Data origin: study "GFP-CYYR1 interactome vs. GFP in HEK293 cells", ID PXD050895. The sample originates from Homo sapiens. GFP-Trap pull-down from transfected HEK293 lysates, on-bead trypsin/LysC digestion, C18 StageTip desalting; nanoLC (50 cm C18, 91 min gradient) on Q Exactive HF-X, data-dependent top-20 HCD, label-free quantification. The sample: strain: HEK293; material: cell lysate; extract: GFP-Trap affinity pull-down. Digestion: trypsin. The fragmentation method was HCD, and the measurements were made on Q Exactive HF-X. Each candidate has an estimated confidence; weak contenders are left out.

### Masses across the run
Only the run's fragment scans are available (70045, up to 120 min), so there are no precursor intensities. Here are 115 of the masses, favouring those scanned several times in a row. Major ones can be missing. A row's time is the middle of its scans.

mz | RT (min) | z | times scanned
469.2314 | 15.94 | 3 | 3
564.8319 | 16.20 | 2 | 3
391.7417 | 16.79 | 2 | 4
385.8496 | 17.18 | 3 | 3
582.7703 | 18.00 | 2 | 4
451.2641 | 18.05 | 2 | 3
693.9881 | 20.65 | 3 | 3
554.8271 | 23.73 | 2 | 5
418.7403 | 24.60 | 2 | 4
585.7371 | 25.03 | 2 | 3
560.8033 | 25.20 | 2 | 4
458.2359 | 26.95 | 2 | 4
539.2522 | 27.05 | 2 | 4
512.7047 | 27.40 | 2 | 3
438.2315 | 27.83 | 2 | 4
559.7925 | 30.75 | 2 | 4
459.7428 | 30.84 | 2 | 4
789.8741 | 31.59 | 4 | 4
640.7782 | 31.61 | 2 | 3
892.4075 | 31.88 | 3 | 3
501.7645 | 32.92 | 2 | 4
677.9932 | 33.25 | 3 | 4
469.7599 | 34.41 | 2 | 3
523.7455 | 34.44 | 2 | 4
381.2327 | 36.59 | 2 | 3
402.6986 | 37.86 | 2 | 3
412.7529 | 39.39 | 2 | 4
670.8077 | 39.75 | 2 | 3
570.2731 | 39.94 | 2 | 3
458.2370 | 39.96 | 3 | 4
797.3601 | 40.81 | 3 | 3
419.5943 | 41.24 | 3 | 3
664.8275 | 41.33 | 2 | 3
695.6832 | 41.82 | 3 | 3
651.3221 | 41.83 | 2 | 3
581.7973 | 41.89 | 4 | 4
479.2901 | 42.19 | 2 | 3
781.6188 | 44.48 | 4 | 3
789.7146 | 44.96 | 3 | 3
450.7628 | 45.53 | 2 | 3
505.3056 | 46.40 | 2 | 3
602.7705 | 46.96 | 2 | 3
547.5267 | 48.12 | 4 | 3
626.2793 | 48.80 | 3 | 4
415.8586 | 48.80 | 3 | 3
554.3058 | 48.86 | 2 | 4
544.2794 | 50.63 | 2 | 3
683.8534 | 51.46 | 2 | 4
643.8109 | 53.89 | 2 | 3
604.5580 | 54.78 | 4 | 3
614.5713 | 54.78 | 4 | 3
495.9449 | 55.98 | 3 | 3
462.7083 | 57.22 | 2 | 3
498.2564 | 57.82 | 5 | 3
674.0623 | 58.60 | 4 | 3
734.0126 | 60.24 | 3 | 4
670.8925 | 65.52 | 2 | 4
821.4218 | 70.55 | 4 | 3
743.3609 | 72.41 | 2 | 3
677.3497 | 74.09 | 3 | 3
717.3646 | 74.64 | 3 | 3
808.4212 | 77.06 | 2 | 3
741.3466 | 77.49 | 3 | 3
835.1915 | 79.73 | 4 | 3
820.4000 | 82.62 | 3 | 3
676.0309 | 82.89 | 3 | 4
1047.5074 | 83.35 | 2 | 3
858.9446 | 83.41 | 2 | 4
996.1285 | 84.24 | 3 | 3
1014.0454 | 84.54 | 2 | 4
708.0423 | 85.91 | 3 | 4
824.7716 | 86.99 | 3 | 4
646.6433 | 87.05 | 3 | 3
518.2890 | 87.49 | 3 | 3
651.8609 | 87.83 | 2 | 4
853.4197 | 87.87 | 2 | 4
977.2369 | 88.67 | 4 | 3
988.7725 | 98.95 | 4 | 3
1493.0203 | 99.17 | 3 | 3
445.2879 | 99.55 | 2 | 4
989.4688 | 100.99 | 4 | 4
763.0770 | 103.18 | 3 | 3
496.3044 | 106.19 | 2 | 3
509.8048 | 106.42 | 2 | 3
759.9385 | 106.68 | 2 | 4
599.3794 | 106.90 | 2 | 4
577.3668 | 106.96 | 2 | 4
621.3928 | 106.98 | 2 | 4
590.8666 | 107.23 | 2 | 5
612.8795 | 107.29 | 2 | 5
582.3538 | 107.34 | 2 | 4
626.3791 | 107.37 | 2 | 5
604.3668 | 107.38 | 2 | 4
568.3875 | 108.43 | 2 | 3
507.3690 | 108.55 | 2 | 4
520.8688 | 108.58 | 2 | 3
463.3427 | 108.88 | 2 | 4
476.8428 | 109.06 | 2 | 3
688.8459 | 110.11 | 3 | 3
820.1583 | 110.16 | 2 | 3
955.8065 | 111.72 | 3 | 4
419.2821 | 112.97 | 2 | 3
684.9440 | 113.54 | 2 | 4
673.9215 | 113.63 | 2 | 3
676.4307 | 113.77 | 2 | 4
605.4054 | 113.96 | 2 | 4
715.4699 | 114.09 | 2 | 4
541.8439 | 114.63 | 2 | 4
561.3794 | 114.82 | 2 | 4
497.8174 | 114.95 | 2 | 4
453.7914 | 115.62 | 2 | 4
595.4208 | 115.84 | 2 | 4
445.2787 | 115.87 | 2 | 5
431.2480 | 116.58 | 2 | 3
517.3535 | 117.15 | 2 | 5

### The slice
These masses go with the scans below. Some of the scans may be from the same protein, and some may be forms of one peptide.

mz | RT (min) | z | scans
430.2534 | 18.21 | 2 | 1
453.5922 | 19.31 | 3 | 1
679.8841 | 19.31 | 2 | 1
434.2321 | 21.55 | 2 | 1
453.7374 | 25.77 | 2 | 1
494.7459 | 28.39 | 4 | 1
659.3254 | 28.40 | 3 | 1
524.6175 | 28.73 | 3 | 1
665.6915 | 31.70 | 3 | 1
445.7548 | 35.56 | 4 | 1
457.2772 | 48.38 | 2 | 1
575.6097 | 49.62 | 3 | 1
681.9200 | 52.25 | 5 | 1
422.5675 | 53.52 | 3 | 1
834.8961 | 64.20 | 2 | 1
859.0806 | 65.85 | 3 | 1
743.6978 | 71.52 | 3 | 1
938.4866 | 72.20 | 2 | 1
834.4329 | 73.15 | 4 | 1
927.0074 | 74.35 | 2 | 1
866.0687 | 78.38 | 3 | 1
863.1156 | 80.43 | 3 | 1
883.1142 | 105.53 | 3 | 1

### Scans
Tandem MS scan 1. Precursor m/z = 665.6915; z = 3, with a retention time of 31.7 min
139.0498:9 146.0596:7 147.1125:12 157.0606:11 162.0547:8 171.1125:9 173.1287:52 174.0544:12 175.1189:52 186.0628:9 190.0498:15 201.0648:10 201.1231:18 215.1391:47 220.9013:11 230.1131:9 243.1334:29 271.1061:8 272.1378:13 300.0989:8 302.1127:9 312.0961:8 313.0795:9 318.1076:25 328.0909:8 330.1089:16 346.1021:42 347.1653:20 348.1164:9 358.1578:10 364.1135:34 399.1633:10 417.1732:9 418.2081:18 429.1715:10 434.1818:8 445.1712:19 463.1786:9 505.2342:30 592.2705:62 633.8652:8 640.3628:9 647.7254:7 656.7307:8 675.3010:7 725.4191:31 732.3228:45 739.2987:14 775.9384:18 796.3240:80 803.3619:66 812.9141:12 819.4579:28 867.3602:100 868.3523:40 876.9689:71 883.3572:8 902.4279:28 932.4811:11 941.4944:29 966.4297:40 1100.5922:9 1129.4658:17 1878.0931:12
Rank 1: IEDSTGLNRPGPAPLSSRK
Match confidence: highly likely, 90%
Protein: Ribosome quality control complex subunit TCF25 (TCF25, Q9BQ70)
Fragment assignments:
- y1, 147.11
- a2, 215.14
- b2, 243.13
- b3, 358.16
- y12(2+), 640.36
- y14(2+), 725.42
- y15(2+), 775.94
- y16(2+), 819.46
- y17(2+), 876.97
- y18-H2O(2+), 932.48
- y18(2+), 941.49

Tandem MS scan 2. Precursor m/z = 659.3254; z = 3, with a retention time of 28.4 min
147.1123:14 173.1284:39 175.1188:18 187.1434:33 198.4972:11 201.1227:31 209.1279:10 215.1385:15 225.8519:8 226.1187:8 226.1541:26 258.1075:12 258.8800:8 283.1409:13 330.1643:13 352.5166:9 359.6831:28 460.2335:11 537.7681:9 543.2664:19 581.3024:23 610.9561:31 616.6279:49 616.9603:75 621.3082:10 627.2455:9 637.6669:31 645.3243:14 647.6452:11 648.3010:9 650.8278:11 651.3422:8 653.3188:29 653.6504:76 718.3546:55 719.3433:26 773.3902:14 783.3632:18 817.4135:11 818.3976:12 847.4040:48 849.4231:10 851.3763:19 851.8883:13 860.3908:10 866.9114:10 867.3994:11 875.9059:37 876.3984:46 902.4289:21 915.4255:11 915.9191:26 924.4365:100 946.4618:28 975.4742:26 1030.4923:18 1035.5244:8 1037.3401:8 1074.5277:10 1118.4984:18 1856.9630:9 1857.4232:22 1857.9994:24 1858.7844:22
Rank 1: KPGQSFQEQVEHYRDK
Match confidence: almost certain, 99%
Protein: U2 snRNP-associated SURP motif-containing protein (U2SURP, O15042)
Fragment assignments:
- y1, 147.11
- b2-NH3, 209.13
- b2, 226.15
- int. QE, 258.11
- int. PGQ, 283.14
- y5(2+), 359.68
- y8(2+), 537.77
- y4, 581.30
- y15(3+), 616.63
- y15(3+) M+1, 616.96
- b6, 645.32
- precursor-H2O(3+), 653.32
- precursor-NH3(3+), 653.65
- y5, 718.35
- b7, 773.39
- y12(2+), 783.36
- y6, 847.40
- y14-H2O(2+), 866.91
- y14-NH3(2+), 867.40
- y14(2+), 875.91
- b8, 902.43
- b15(2+), 915.43
- y15-NH3(2+), 915.92
- y15(2+), 924.44
- y7, 946.46
- b9, 1030.49
- y8, 1074.53

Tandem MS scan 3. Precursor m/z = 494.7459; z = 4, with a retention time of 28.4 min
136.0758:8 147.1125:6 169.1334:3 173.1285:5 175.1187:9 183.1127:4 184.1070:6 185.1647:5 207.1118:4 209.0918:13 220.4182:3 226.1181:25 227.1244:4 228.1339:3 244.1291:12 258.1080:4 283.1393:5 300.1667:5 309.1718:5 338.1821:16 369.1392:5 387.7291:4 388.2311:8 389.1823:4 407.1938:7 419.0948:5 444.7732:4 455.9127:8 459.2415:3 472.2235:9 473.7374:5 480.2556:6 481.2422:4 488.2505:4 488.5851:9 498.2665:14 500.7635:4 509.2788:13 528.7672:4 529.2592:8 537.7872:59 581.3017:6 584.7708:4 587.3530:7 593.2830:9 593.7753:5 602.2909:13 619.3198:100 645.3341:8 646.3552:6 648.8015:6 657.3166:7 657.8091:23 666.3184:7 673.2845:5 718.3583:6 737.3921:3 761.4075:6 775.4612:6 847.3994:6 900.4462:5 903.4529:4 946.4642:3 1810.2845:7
Same neutral mass as scan 2, at another charge and at about the same time. Shared peaks include that scan's b6, y1, y4, y5, y6 and y7.
Rank 1: KPGQSFQEQVEHYRDK
Match confidence: almost certain, 99%
Protein: U2 snRNP-associated SURP motif-containing protein (U2SURP, O15042)
Fragment assignments:
- imm(Y), 136.08
- y1, 147.11
- y2-H2O, 244.13
- y6(3+), 283.14
- y7(2+), 473.74
- b5-H2O, 480.26
- b5-NH3, 481.24
- b5, 498.27
- y8-H2O(2+), 528.77
- y8-NH3(2+), 529.26
- y4, 581.30
- y9-H2O(2+), 593.28
- y9-NH3(2+), 593.78
- y9(2+), 602.29
- b6, 645.33
- y10-H2O(2+), 657.32
- y10-NH3(2+), 657.81
- y10(2+), 666.32
- y5, 718.36
- y6, 847.40
- y7, 946.46

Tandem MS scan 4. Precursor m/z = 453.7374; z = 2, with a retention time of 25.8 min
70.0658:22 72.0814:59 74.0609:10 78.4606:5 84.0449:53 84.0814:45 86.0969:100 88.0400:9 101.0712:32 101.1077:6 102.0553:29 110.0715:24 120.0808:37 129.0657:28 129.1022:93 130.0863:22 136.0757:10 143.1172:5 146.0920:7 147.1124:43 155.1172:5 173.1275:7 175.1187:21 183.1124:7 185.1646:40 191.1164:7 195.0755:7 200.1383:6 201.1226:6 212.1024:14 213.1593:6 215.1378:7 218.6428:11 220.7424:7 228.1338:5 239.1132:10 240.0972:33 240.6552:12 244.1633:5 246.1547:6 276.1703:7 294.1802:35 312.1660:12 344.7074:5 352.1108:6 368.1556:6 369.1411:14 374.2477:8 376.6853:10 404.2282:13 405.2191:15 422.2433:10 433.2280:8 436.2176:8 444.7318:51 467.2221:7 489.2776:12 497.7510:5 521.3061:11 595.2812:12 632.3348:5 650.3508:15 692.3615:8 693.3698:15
Rank 1: QQEVQFK
Match confidence: almost certain, 99%
Protein: Calcium-binding and coiled-coil domain-containing protein 2 (CALCOCO2, Q13137)
Fragment assignments:
- imm(V), 72.08
- imm(E-H2O), 84.04
- imm(K-NH3), 84.08
- a1, 101.07
- imm(K), 101.11
- imm(E), 102.06
- imm(F), 120.08
- y1-H2O, 129.10
- y1-NH3, 130.09
- y1, 147.11
- b2-H2O, 239.11
- b2-NH3, 240.10
- y2-H2O, 276.17
- y2, 294.18
- b3-H2O, 368.16
- b3-NH3, 369.14
- y3-H2O, 404.23
- y3, 422.24
- precursor-H2O(2+), 444.73
- b4-H2O, 467.22
- y4, 521.31
- b5-H2O, 595.28
- y5-H2O, 632.33
- y5, 650.35

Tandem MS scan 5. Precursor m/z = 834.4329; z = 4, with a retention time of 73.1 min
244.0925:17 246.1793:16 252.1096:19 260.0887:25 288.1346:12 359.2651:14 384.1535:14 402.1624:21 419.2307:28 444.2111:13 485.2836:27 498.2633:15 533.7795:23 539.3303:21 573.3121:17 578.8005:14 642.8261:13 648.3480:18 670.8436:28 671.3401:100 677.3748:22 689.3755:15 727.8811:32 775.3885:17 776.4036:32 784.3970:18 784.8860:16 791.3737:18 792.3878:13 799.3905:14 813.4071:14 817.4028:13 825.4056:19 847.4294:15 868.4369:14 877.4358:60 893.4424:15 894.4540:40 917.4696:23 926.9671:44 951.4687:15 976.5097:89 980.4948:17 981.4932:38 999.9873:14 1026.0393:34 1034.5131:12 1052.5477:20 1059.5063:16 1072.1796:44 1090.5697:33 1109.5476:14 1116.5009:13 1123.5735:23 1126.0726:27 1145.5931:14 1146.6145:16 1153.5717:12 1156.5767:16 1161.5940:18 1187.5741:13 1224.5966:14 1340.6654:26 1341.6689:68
Rank 1: TVNELQNLTAAEVVVPRDQTPDENDQVIVK
Match confidence: highly likely, 90%
Protein: Insulin-like growth factor 2 mRNA-binding protein 1 (IGF2BP1, Q9NZI8)
Fragment assignments:
- y2, 246.18
- y3, 359.27
- b4, 444.21
- y10(2+), 578.80
- y28(4+), 784.40
- b7, 799.39
- y15-H2O(2+), 868.44
- y15(2+), 877.44
- b8-H2O, 894.45
- y16(2+), 926.97
- y17(2+), 976.51
- y18(2+), 1026.04
- y19(2+), 1090.57
- y20(2+), 1126.07
- y10, 1156.58
- y21(2+), 1161.59

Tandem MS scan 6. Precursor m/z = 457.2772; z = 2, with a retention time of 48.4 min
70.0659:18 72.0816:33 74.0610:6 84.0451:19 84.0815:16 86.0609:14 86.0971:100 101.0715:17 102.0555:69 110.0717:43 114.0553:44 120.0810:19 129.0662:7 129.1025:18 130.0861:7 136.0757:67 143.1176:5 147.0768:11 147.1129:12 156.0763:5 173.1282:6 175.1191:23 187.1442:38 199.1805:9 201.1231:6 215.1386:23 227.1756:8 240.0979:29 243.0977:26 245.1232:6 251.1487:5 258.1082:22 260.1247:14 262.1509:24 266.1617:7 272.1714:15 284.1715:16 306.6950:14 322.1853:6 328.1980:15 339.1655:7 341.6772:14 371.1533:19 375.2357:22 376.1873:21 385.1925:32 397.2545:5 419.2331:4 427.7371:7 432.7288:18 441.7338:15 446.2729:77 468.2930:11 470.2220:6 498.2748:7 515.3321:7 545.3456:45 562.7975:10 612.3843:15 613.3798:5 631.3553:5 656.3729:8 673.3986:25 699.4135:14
Rank 1: TLSPGILGR
Match confidence: almost certain, 99%
Protein: DALR anticodon-binding domain-containing protein 3 (DALRD3, Q5D0E6)
Fragment assignments:
- imm(P), 70.07
- a1, 74.06
- imm(L/I), 86.10
- y1, 175.12
- a2, 187.14
- b2, 215.14
- y6(2+), 306.70
- y3-NH3, 328.20
- y5, 515.33
- y6, 612.38
- y7, 699.41

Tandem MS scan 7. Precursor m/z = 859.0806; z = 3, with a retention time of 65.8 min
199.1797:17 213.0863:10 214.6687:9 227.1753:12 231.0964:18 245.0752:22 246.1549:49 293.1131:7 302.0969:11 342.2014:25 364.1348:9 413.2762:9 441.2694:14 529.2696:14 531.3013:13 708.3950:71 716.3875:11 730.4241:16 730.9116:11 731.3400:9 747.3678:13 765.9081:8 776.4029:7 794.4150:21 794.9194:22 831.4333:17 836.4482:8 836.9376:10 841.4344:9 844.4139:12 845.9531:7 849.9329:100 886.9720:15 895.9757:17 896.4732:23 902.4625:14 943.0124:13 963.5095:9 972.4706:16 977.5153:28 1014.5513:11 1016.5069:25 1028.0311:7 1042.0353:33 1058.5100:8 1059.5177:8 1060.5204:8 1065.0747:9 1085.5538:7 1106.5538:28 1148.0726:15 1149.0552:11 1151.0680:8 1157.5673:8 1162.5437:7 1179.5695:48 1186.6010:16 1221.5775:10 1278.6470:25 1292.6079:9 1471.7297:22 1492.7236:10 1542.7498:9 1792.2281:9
Rank 1: HRLVPLLDRPFDETTYEETED
Match confidence: highly likely, 90%
Protein: Serine palmitoyltransferase 2 (SPTLC2, O15270)
Fragment assignments:
- y2-H2O, 245.08
- int. LLD, 342.20
- y3, 364.13
- b12(2+), 730.42
- b13(2+), 794.92
- b14-H2O(2+), 836.45
- b14-NH3(2+), 836.94
- b15-H2O(2+), 886.97
- b15(2+), 895.98
- b15(2+) M+1, 896.47
- b16(2+), 977.52
- b17(2+), 1042.04
- b18(2+), 1106.55
- b19-H2O(2+), 1148.07
- b20(2+), 1221.58

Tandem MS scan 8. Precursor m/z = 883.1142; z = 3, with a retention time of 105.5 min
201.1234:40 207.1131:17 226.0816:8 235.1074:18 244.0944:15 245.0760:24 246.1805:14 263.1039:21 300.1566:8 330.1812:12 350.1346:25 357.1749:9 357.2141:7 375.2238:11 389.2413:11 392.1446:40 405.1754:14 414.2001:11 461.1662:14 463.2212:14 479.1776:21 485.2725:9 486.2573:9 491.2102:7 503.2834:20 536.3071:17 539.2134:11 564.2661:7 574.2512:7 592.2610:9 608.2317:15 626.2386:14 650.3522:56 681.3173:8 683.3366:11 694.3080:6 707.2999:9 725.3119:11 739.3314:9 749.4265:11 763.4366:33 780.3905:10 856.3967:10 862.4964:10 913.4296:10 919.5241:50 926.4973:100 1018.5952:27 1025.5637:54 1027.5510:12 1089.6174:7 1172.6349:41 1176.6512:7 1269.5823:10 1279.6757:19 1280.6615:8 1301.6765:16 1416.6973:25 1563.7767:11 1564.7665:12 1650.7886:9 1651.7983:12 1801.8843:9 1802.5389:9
Rank 1: AVENPTATEIQDVCSAVGLNVFLEK
Match confidence: highly likely, 95%
Protein: Signal recognition particle 19 kDa protein (SRP19, P09132)
Fragment assignments:
- b3, 300.16
- y3, 389.24
- b4, 414.20
- y4, 536.31
- b7, 683.34
- y6, 749.43
- y7, 862.50
- b9, 913.43
- y8, 919.52
- y9, 1018.60
- y10, 1089.62
- y11, 1176.65
- b12, 1269.58
- y12, 1279.68

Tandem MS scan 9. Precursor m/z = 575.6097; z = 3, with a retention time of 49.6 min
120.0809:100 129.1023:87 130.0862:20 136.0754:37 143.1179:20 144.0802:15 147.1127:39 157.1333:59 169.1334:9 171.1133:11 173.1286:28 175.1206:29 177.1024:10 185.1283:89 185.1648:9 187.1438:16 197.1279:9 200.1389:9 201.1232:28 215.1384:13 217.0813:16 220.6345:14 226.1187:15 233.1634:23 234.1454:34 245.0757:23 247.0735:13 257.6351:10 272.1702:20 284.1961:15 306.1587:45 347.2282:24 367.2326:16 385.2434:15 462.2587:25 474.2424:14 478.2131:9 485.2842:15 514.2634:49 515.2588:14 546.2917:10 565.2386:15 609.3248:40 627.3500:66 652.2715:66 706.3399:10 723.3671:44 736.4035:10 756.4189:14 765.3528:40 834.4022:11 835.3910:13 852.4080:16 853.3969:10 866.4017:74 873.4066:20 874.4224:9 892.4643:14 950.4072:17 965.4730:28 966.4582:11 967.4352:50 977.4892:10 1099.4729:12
Rank 1: KQQELMDENFDLSK
Match confidence: almost certain, 99%
Protein: Calcium-binding and coiled-coil domain-containing protein 2 (CALCOCO2, Q13137)
Fragment assignments:
- b2-H2O(2+), 120.08
- y1-H2O, 129.10
- y1-NH3, 130.09
- y1, 147.11
- y2, 234.15
- b4(2+), 257.64
- y3, 347.23
- y4, 462.26
- b4, 514.26
- y5, 609.32
- b5, 627.35
- y6-NH3, 706.34
- y6, 723.37
- y7-H2O, 834.40
- y7-NH3, 835.39
- y7, 852.41
- b7, 873.41
- y8-NH3, 950.41
- y8, 967.44
- b9-NH3, 1099.47

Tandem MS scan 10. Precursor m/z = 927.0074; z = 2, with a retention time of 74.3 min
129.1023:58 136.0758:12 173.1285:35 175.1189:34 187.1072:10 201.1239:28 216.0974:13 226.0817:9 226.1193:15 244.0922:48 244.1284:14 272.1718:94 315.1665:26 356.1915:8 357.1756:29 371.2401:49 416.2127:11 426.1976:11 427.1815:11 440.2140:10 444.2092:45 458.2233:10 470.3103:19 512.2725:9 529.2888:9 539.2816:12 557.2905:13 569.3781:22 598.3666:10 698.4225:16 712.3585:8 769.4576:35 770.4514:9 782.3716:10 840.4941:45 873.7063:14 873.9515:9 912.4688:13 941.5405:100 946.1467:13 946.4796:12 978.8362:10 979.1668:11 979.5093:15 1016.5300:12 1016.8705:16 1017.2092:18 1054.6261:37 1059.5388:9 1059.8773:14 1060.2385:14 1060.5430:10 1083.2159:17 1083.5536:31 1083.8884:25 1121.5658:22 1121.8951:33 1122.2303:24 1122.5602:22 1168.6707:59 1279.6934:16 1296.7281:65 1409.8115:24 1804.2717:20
Rank 1: TVNELQNLTAAEVVVPR
Match confidence: almost certain, 99%
Protein: Insulin-like growth factor 2 mRNA-binding protein 1 (IGF2BP1, Q9NZI8)
Fragment assignments:
- a2, 173.13
- y1, 175.12
- b2, 201.12
- int. NE-CO, 216.10
- int. NE-H2O, 226.08
- int. TAA-H2O, 226.12
- int. NE, 244.09
- int. TAA, 244.13
- y2, 272.17
- b3, 315.17
- int. LQN, 356.19
- int. NEL, 357.18
- y3, 371.24
- a4, 416.21
- b4-H2O, 426.20
- b4-NH3, 427.18
- b4, 444.21
- y4, 470.31
- b5-H2O, 539.28
- b5, 557.29
- y5, 569.38
- y6, 698.42
- y7, 769.46
- b7-NH3, 782.37
- y8, 840.49
- y9, 941.54
- y10, 1054.63
- y11, 1168.67
- y12-NH3, 1279.69
- y12, 1296.73
- y13, 1409.81

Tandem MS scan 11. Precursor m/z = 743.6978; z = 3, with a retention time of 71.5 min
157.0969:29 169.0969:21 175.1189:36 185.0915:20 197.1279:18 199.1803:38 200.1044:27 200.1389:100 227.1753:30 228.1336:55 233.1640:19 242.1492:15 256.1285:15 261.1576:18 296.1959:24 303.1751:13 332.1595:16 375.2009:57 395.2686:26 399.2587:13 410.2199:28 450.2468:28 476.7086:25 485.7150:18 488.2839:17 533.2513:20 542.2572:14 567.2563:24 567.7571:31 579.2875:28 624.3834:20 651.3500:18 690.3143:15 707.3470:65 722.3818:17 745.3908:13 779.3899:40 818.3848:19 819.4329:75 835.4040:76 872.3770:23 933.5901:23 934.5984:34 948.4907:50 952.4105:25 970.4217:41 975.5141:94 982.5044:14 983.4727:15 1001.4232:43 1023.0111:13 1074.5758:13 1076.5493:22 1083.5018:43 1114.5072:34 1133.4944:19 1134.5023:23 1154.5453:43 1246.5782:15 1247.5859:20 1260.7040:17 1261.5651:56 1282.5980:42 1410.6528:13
Rank 1: SPADQDRFICIYPAYLNNK as its M+1 isotope
Match confidence: almost certain, 99%
Protein: Signal recognition particle 19 kDa protein (SRP19, P09132)
Fragment assignments:
- a2, 157.10
- b2, 185.09
- a3, 228.13
- b3, 256.13
- y2, 261.16
- int. YPA, 332.16
- y3, 375.20
- y7(2+), 410.22
- y4, 488.28
- b10(2+), 567.26
- b10(2+) M+1, 567.76
- y5, 651.35
- y6, 722.38
- y7, 819.43
- y8, 982.50
- b10, 1133.49
- b10 M+1, 1134.50
- b11, 1246.58
- b11 M+1, 1247.59

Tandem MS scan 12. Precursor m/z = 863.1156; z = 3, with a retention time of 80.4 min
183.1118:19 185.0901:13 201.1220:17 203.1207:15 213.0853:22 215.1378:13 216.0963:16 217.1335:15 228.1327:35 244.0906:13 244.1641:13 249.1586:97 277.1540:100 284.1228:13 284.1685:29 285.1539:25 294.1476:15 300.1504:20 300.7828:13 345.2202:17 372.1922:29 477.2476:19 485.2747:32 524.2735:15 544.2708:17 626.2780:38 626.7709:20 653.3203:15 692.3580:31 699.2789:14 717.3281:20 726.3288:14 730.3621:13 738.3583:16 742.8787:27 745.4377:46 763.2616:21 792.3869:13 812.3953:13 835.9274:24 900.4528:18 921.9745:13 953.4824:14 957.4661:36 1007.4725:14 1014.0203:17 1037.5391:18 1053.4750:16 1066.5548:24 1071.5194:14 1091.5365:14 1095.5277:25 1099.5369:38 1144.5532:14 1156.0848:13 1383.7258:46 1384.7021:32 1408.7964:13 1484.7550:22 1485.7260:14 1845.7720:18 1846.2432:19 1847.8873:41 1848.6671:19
Rank 1: LYIGNLNESVTPADLEKVFAEHK
Match confidence: highly likely, 90%
Protein: Insulin-like growth factor 2 mRNA-binding protein 1 (IGF2BP1, Q9NZI8)
Fragment assignments:
- a2, 249.16
- b2, 277.15
- int. PAD, 284.12
- y2, 284.17
- int. IGN, 285.15
- int. ADL, 300.15
- b5-NH3, 544.27
- y12(2+), 692.36
- y13(2+), 742.88
- y15(2+), 835.93
- y16(2+), 900.45
- y17(2+), 957.47
- y18(2+), 1014.02
- y20(2+), 1099.54
- y21(2+), 1156.08
- y12, 1383.73
- y13, 1484.76

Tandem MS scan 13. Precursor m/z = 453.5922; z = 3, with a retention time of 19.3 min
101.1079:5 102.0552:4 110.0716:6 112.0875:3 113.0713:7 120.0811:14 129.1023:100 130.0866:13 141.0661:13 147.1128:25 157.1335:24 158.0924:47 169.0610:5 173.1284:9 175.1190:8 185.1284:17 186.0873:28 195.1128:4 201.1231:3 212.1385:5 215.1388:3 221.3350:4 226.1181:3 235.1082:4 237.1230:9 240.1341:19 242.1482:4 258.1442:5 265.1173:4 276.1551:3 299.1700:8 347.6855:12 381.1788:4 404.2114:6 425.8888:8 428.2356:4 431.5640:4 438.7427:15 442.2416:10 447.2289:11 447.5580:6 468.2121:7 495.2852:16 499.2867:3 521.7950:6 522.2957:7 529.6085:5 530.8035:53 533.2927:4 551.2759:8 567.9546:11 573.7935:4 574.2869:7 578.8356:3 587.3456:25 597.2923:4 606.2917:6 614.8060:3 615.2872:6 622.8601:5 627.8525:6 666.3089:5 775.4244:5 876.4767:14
Rank 1: NAIAITNKEKEK
Match confidence: almost certain, 99%
Protein: Isoform 2 of Stromal membrane-associated protein 1 (SMAP1, Q8IYB5-2) (or a close relative)
Fragment assignments:
- imm(K), 101.11
- imm(E), 102.06
- y1-H2O, 129.10
- y1-NH3, 130.09
- y1, 147.11
- int. AI-CO, 157.13
- a2, 158.09
- b2-NH3, 169.06
- int. AI, 185.13
- b2, 186.09
- int. IT, 215.14
- y2-H2O, 258.14
- y2, 276.16
- b3, 299.17
- y7(2+), 438.74
- y8(2+), 495.29
- y9-H2O(2+), 521.80
- y9-H2O(2+) M+1, 522.30
- y9(2+), 530.80
- y4, 533.29
- y10-NH3(2+), 578.84
- y10(2+), 587.35
- y11(2+), 622.86
- y6, 775.42
- y7, 876.48

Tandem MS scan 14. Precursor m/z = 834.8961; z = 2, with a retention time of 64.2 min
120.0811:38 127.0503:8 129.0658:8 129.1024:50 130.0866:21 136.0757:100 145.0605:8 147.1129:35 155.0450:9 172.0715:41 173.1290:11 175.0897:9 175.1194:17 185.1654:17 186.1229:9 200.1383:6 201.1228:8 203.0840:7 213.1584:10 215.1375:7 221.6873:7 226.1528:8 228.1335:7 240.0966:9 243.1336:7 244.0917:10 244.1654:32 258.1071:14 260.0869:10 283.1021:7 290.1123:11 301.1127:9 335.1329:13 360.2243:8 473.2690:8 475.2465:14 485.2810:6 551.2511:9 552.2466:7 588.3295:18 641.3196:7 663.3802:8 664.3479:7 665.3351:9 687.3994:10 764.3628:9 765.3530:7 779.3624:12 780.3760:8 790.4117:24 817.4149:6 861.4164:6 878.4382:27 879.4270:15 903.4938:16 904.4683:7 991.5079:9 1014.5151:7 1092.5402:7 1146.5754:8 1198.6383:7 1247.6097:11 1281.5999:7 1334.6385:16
Rank 1: GNYSTDQLCVLDNVK
Match confidence: almost certain, 99%
Protein: HEAT repeat-containing protein 3 (HEATR3, Q7Z4Q2)
Fragment assignments:
- y1-H2O, 129.10
- y1-NH3, 130.09
- imm(Y), 136.08
- y1, 147.11
- b2-NH3, 155.05
- b2, 172.07
- b3, 335.13
- y3, 360.22
- y4, 475.25
- y5, 588.33
- y6, 687.40
- y7, 790.41
- y8, 903.49
- y9-NH3, 1014.52
- y10, 1146.58
- y11, 1247.61
- y12, 1334.64

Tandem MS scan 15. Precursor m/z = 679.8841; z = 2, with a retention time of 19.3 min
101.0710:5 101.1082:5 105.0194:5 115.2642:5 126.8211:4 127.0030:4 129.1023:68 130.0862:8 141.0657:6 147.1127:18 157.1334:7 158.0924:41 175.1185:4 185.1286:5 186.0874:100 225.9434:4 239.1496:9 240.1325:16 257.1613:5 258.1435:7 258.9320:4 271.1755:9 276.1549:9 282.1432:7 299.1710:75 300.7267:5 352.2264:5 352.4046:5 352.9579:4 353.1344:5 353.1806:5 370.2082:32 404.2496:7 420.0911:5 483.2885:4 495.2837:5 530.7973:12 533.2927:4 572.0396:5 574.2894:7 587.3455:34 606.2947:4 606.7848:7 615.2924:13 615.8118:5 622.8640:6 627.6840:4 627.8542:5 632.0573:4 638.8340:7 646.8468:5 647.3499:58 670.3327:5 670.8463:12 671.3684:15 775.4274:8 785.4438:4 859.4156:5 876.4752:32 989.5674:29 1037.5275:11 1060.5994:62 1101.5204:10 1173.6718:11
The same neutral mass as scan 13, in a different charge state and at about the same time. The peaks in common include scan 13's y2, y4, y6, y7, y8(2+), y9(2+), y10(2+) and y11(2+).
Rank 1: NAIAITNKEKEK
Match confidence: almost certain, 99%
Protein: Isoform 2 of Stromal membrane-associated protein 1 (SMAP1, Q8IYB5-2) (or a close relative)
Fragment assignments:
- imm(K), 101.11
- y1-H2O, 129.10
- y1-NH3, 130.09
- y1, 147.11
- int. AI-CO, 157.13
- a2, 158.09
- int. AI, 185.13
- b2, 186.09
- y2-H2O, 258.14
- a3, 271.18
- y2, 276.15
- b3-NH3, 282.14
- b3, 299.17
- b4-NH3, 353.18
- b4, 370.21
- y3, 404.25
- b5, 483.29
- y8(2+), 495.28
- y9(2+), 530.80
- y4, 533.29
- y10(2+), 587.35
- y11(2+), 622.86
- precursor-NH3(2+), 671.37
- y6, 775.43
- y7, 876.48
- y8, 989.57
- y9, 1060.60
- y10, 1173.67

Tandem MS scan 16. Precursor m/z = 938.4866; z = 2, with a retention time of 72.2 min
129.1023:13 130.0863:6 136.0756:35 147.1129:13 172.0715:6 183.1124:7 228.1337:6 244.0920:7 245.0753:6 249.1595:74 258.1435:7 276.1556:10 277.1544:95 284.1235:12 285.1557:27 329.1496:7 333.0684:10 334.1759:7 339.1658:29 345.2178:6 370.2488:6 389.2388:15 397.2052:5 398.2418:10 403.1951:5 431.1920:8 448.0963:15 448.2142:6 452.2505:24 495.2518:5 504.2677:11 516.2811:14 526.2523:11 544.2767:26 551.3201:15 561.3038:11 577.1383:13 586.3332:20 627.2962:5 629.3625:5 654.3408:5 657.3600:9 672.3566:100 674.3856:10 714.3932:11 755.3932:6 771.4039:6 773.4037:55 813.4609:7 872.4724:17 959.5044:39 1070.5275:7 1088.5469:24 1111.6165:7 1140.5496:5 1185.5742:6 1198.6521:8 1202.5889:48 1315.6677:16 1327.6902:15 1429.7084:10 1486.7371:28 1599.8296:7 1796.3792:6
Against scan 12, this peptide measures about 711.37 Da lighter. The peaks in common include that scan's b2. Moved by the same mass: scan 12's y12 to 672.36 (y6 here), y13 to 773.40 (y7 here).
Rank 1: LYIGNLNESVTPADLEK
Match confidence: almost certain, 99%
Protein: Insulin-like growth factor 2 mRNA-binding protein 1 (IGF2BP1, Q9NZI8)
Fragment assignments:
- y1-H2O, 129.10
- y1-NH3, 130.09
- imm(Y), 136.08
- y1, 147.11
- int. GN, 172.07
- int. NL, 228.13
- int. NE, 244.09
- a2, 249.16
- y2-H2O, 258.14
- y2, 276.16
- b2, 277.15
- int. PAD, 284.12
- int. IGN, 285.16
- int. YIG, 334.18
- y3, 389.24
- int. PADL, 397.21
- int. IGNL, 398.24
- y4, 504.27
- int. PADLE, 526.25
- b5-NH3, 544.28
- b5, 561.30
- y6-H2O, 654.34
- b6-NH3, 657.36
- y6, 672.36
- b6, 674.39
- y7-H2O, 755.39
- b7-NH3, 771.40
- y7, 773.40
- y8, 872.47
- y9, 959.50
- y10-H2O, 1070.53
- y10, 1088.55
- y11-NH3, 1185.57
- y11, 1202.59
- y12, 1315.67
- y13, 1429.71
- y14, 1486.74
- y15, 1599.83

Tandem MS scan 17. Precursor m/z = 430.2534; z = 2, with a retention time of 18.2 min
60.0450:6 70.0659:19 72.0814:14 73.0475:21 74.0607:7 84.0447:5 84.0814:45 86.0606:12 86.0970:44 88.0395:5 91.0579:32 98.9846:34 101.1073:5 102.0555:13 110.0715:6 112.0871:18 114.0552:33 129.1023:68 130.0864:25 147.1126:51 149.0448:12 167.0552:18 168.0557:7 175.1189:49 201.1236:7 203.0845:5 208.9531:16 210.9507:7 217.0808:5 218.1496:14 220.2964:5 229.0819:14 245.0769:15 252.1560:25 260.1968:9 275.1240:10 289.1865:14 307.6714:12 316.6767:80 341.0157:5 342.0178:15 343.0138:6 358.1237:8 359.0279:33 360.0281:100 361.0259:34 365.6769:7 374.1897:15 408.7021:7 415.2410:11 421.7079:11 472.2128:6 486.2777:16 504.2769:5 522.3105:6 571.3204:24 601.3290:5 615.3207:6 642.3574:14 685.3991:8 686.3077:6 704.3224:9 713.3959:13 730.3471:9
Rank 1: SRVIDAAK
Match confidence: highly likely, 90%
Protein: STING ER exit protein (STEEP1, Q9H5V9)
Fragment assignments:
- a1, 60.05
- imm(V), 72.08
- imm(K-NH3), 84.08
- imm(L/I), 86.10
- imm(D), 88.04
- imm(K), 101.11
- imm(R-NH3), 112.09
- y1-H2O, 129.10
- y1-NH3, 130.09
- y1, 147.11
- y2-NH3, 201.12
- y2, 218.15
- y3, 289.19
- b5, 571.32
- b6, 642.36
- a7, 685.40
- b7, 713.40

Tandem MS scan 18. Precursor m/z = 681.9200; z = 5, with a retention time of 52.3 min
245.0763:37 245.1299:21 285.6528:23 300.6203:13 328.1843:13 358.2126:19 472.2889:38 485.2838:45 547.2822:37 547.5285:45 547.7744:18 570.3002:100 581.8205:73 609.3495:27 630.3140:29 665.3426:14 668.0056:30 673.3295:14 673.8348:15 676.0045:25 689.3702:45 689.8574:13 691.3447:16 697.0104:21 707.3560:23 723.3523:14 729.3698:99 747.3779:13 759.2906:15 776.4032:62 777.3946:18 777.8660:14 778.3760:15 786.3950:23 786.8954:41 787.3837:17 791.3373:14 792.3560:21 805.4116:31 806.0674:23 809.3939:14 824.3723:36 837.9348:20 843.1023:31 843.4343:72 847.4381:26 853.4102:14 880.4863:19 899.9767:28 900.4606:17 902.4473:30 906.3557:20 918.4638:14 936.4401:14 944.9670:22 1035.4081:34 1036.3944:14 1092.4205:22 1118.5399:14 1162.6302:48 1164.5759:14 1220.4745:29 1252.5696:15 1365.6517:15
Rank 1: DEYVHDFEGQPSLSTEGHSIQTIQHPPSNR
Match confidence: highly likely, 85%
Protein: Mothers against decapentaplegic homolog 4 (SMAD4, Q13485)
Fragment assignments:
- b2, 245.08
- y5(2+), 285.65
- y5, 570.30
- y17(3+), 630.31
- y18(3+), 668.01
- y12(2+), 689.37
- y19(3+), 697.01
- y6, 707.36
- y20(3+), 729.37
- b6, 759.29
- y14-H2O(2+), 777.39
- y14(2+), 786.40
- y14(2+) M+1, 786.90
- b7, 906.36
- y17-NH3(2+), 936.44
- y17(2+), 944.97
- b8, 1035.41
- b9, 1092.42
- b10, 1220.47

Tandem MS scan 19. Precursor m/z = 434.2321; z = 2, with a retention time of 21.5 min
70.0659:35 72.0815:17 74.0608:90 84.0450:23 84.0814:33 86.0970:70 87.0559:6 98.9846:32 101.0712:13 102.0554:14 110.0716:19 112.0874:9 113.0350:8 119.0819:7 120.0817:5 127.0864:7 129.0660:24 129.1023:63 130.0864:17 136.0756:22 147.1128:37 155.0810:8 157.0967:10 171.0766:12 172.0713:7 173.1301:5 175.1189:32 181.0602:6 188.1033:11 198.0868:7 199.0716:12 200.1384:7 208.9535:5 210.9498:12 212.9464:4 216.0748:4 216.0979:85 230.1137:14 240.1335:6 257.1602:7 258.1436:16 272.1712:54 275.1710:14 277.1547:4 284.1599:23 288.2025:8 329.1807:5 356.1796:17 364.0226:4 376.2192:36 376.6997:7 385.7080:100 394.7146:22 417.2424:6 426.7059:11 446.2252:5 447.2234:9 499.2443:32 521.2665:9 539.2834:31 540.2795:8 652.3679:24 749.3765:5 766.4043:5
Rank 1: TNIYTQK
Match confidence: almost certain, 99%
Protein: STING ER exit protein (STEEP1, Q9H5V9)
Fragment assignments:
- a1, 74.06
- imm(Q-NH3), 84.05
- imm(K-NH3), 84.08
- imm(L/I), 86.10
- imm(N), 87.06
- imm(Q), 101.07
- y1-H2O, 129.10
- y1-NH3, 130.09
- imm(Y), 136.08
- y1, 147.11
- a2, 188.10
- b2-H2O, 198.09
- b2-NH3, 199.07
- b2, 216.10
- y2-H2O, 257.16
- y2-NH3, 258.14
- y2, 275.17
- b3, 329.18
- y3, 376.22
- y4-H2O, 521.27
- y4, 539.28
- y5, 652.37
- y6-NH3, 749.38
- y6, 766.40

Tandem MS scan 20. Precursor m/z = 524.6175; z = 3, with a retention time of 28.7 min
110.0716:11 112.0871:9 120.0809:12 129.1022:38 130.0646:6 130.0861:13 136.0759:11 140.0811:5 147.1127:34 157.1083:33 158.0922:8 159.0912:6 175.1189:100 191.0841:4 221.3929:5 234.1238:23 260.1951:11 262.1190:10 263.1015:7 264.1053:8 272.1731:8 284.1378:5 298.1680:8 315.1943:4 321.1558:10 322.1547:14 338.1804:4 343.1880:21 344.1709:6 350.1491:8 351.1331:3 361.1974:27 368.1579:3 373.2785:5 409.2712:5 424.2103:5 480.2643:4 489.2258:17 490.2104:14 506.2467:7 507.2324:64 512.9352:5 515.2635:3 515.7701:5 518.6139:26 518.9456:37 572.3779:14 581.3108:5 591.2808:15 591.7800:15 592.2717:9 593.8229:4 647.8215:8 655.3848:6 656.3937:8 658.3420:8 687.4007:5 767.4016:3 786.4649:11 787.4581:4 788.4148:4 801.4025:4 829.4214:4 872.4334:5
Rank 1: QKERLEGENDLLK
Match confidence: almost certain, 99%
Protein: Calcium-binding and coiled-coil domain-containing protein 2 (CALCOCO2, Q13137)
Fragment assignments:
- imm(R-NH3), 112.09
- y1-H2O, 129.10
- y1-NH3, 130.09
- y1, 147.11
- y2, 260.20
- y3, 373.28
- y9(2+), 515.77
- precursor-H2O(3+), 518.61
- precursor-H2O(3+) M+1, 518.95
- b10-H2O(2+), 591.28
- b10-H2O(2+) M+1, 591.78
- y10(2+), 593.82
- b11-H2O(2+), 647.82
- b5, 655.38
- y11(2+), 658.34
- b6-NH3, 767.40
- y7, 788.41

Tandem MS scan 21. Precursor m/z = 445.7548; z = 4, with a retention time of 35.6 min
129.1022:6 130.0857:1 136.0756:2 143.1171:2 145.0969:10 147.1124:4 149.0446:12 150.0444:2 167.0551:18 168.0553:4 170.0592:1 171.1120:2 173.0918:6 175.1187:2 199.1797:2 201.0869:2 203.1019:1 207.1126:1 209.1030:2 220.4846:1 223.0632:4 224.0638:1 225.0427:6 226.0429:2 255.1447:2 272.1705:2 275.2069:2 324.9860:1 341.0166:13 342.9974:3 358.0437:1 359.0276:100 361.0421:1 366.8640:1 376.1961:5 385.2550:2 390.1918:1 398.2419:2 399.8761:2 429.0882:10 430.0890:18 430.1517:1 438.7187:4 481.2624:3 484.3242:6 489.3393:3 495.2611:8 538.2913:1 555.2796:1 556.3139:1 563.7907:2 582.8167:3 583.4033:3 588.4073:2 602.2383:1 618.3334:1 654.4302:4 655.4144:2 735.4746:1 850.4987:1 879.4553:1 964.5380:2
Rank 1: HAEGRVEPIHAVVLPR
Match confidence: highly likely, 90%
Protein: Zinc finger CCCH-type with G patch domain-containing protein (ZGPAT, Q8N5A5)
Fragment assignments:
- y1, 175.12
- b2, 209.10
- y2-NH3, 255.14
- y2, 272.17
- b10(3+), 376.20
- y3, 385.26
- b7(2+), 390.19
- b11(3+), 399.88
- b8(2+), 438.72
- y4, 484.32
- b9(2+), 495.26
- b10-NH3(2+), 555.28
- b10(2+), 563.79
- y6, 654.43
Probable second peptide in the scan: TAAENDFVTLKK [z=3] - y1 147.11, b2 173.09, y2 275.21, y4 489.34, y5 588.41, b6 602.24, y6 735.47, y7 850.50

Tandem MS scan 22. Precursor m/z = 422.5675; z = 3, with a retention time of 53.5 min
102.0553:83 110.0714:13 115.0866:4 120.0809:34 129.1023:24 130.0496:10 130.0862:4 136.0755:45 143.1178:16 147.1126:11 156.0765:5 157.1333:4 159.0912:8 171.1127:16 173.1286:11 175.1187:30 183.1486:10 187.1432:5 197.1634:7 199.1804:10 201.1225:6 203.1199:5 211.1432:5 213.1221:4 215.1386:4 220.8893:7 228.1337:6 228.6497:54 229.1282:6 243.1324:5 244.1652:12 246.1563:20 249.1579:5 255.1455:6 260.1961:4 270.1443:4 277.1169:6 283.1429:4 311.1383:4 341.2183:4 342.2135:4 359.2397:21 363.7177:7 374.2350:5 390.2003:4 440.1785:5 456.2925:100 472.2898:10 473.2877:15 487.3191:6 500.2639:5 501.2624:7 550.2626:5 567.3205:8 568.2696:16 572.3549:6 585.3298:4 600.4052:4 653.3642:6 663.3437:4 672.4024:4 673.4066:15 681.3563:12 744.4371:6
Rank 1: KYFELEPLAR
Match confidence: almost certain, 99%
Protein: ADP-ribosylation factor-like protein 15 (ARL15, Q9NXU5)
Fragment assignments:
- imm(E), 102.06
- imm(F), 120.08
- imm(Y), 136.08
- y1, 175.12
- int. PL-CO, 183.15
- int. PL, 211.14
- int. EL-CO, 215.14
- y4(2+), 228.65
- y2-NH3, 229.13
- int. EL, 243.13
- y2, 246.16
- int. FE, 277.12
- int. YF-CO, 283.14
- int. YF, 311.14
- y3-NH3, 342.21
- y3, 359.24
- int. FEL, 390.20
- int. YFE, 440.18
- y4, 456.29
- b4-H2O, 550.26
- y5-H2O, 567.32
- b4, 568.27
- y5, 585.33
- a5, 653.36
- b5-H2O, 663.34
- b5, 681.36

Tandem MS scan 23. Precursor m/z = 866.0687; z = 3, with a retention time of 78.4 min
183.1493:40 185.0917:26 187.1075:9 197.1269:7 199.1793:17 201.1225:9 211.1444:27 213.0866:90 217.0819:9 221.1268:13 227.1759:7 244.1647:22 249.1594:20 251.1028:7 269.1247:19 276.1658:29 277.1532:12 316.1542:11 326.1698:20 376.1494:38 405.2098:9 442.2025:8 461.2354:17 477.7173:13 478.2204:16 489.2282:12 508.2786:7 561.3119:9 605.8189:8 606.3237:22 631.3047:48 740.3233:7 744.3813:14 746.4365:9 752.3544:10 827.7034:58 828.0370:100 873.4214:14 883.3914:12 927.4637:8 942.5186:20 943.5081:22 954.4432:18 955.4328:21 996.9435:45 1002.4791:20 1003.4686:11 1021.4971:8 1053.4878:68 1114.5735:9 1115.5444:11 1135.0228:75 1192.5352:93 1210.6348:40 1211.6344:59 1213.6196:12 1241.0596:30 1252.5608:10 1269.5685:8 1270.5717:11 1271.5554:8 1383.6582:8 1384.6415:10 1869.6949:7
Rank 1: LPDYICPRCESGFIEELPEETR
Match confidence: highly likely, 90%
Protein: E3 ubiquitin-protein ligase RNF126 (RNF126, Q9BV68)
Fragment assignments:
- a2, 183.15
- b2, 211.14
- y2, 276.17
- y5(2+), 316.15
- b3, 326.17
- y3, 405.21
- a4, 461.24
- b4, 489.23
- y5, 631.30
- y6, 744.38
- y7, 873.42
- y8, 1002.48
- y9, 1115.54
Probable second peptide in the scan: HGLEVSEMAVSELPGNPNAVWTVR [z=3] - y4 561.31, b7 752.35, b8 883.39, y8 942.52, y11 1210.63, b12 1269.57

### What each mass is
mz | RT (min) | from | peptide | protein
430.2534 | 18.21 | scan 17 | SRVIDAAK | STEEP1
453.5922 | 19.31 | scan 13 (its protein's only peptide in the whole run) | NAIAITNKEKEK | SMAP1 (or a close relative) (rests on one peptide)
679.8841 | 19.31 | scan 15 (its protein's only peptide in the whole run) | NAIAITNKEKEK | SMAP1 (or a close relative) (rests on one peptide)
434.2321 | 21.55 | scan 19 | TNIYTQK | STEEP1
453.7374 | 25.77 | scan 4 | QQEVQFK | CALCOCO2
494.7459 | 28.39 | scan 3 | KPGQSFQEQVEHYRDK | U2SURP
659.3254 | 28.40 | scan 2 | KPGQSFQEQVEHYRDK | U2SURP
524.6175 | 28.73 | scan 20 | QKERLEGENDLLK | CALCOCO2
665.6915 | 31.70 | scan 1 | IEDSTGLNRPGPAPLSSRK | TCF25
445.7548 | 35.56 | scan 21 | HAEGRVEPIHAVVLPR | ZGPAT
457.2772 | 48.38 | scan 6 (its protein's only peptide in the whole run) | TLSPGILGR | DALRD3 (rests on one peptide)
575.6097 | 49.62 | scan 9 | KQQELMDENFDLSK | CALCOCO2
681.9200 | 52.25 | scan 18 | DEYVHDFEGQPSLSTEGHSIQTIQHPPSNR | SMAD4
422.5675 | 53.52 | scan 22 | KYFELEPLAR | ARL15
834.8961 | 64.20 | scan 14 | GNYSTDQLCVLDNVK | HEATR3
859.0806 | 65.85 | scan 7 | HRLVPLLDRPFDETTYEETED | SPTLC2
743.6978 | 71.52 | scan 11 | SPADQDRFICIYPAYLNNK as its M+1 isotope | SRP19
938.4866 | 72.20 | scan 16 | LYIGNLNESVTPADLEK | IGF2BP1
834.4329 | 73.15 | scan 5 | TVNELQNLTAAEVVVPRDQTPDENDQVIVK | IGF2BP1
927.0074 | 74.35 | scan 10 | TVNELQNLTAAEVVVPR | IGF2BP1
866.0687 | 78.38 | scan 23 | LPDYICPRCESGFIEELPEETR | RNF126
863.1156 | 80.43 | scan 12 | LYIGNLNESVTPADLEKVFAEHK | IGF2BP1
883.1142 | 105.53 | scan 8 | AVENPTATEIQDVCSAVGLNVFLEK | SRP19

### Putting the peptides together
- Scans 4, 9 and 20: 3 peptides of Calcium-binding and coiled-coil domain-containing protein 2 (CALCOCO2, Q13137). These scans cover residues 88-94, 299-312 and 327-339 of its 446 residues.
- Scans 5, 10, 12 and 16: 4 peptides of Insulin-like growth factor 2 mRNA-binding protein 1 (IGF2BP1, Q9NZI8). These scans cover residues 4-26 and 509-538 of its 577 residues.
- Scans 8 and 11: 2 peptides of Signal recognition particle 19 kDa protein (SRP19, P09132). These scans cover residues 8-26 and 40-64 of its 144 residues.
- Scans 17 and 19: 2 peptides of STING ER exit protein (STEEP1, Q9H5V9). These scans cover residues 56-63 and 129-135 of its 222 residues.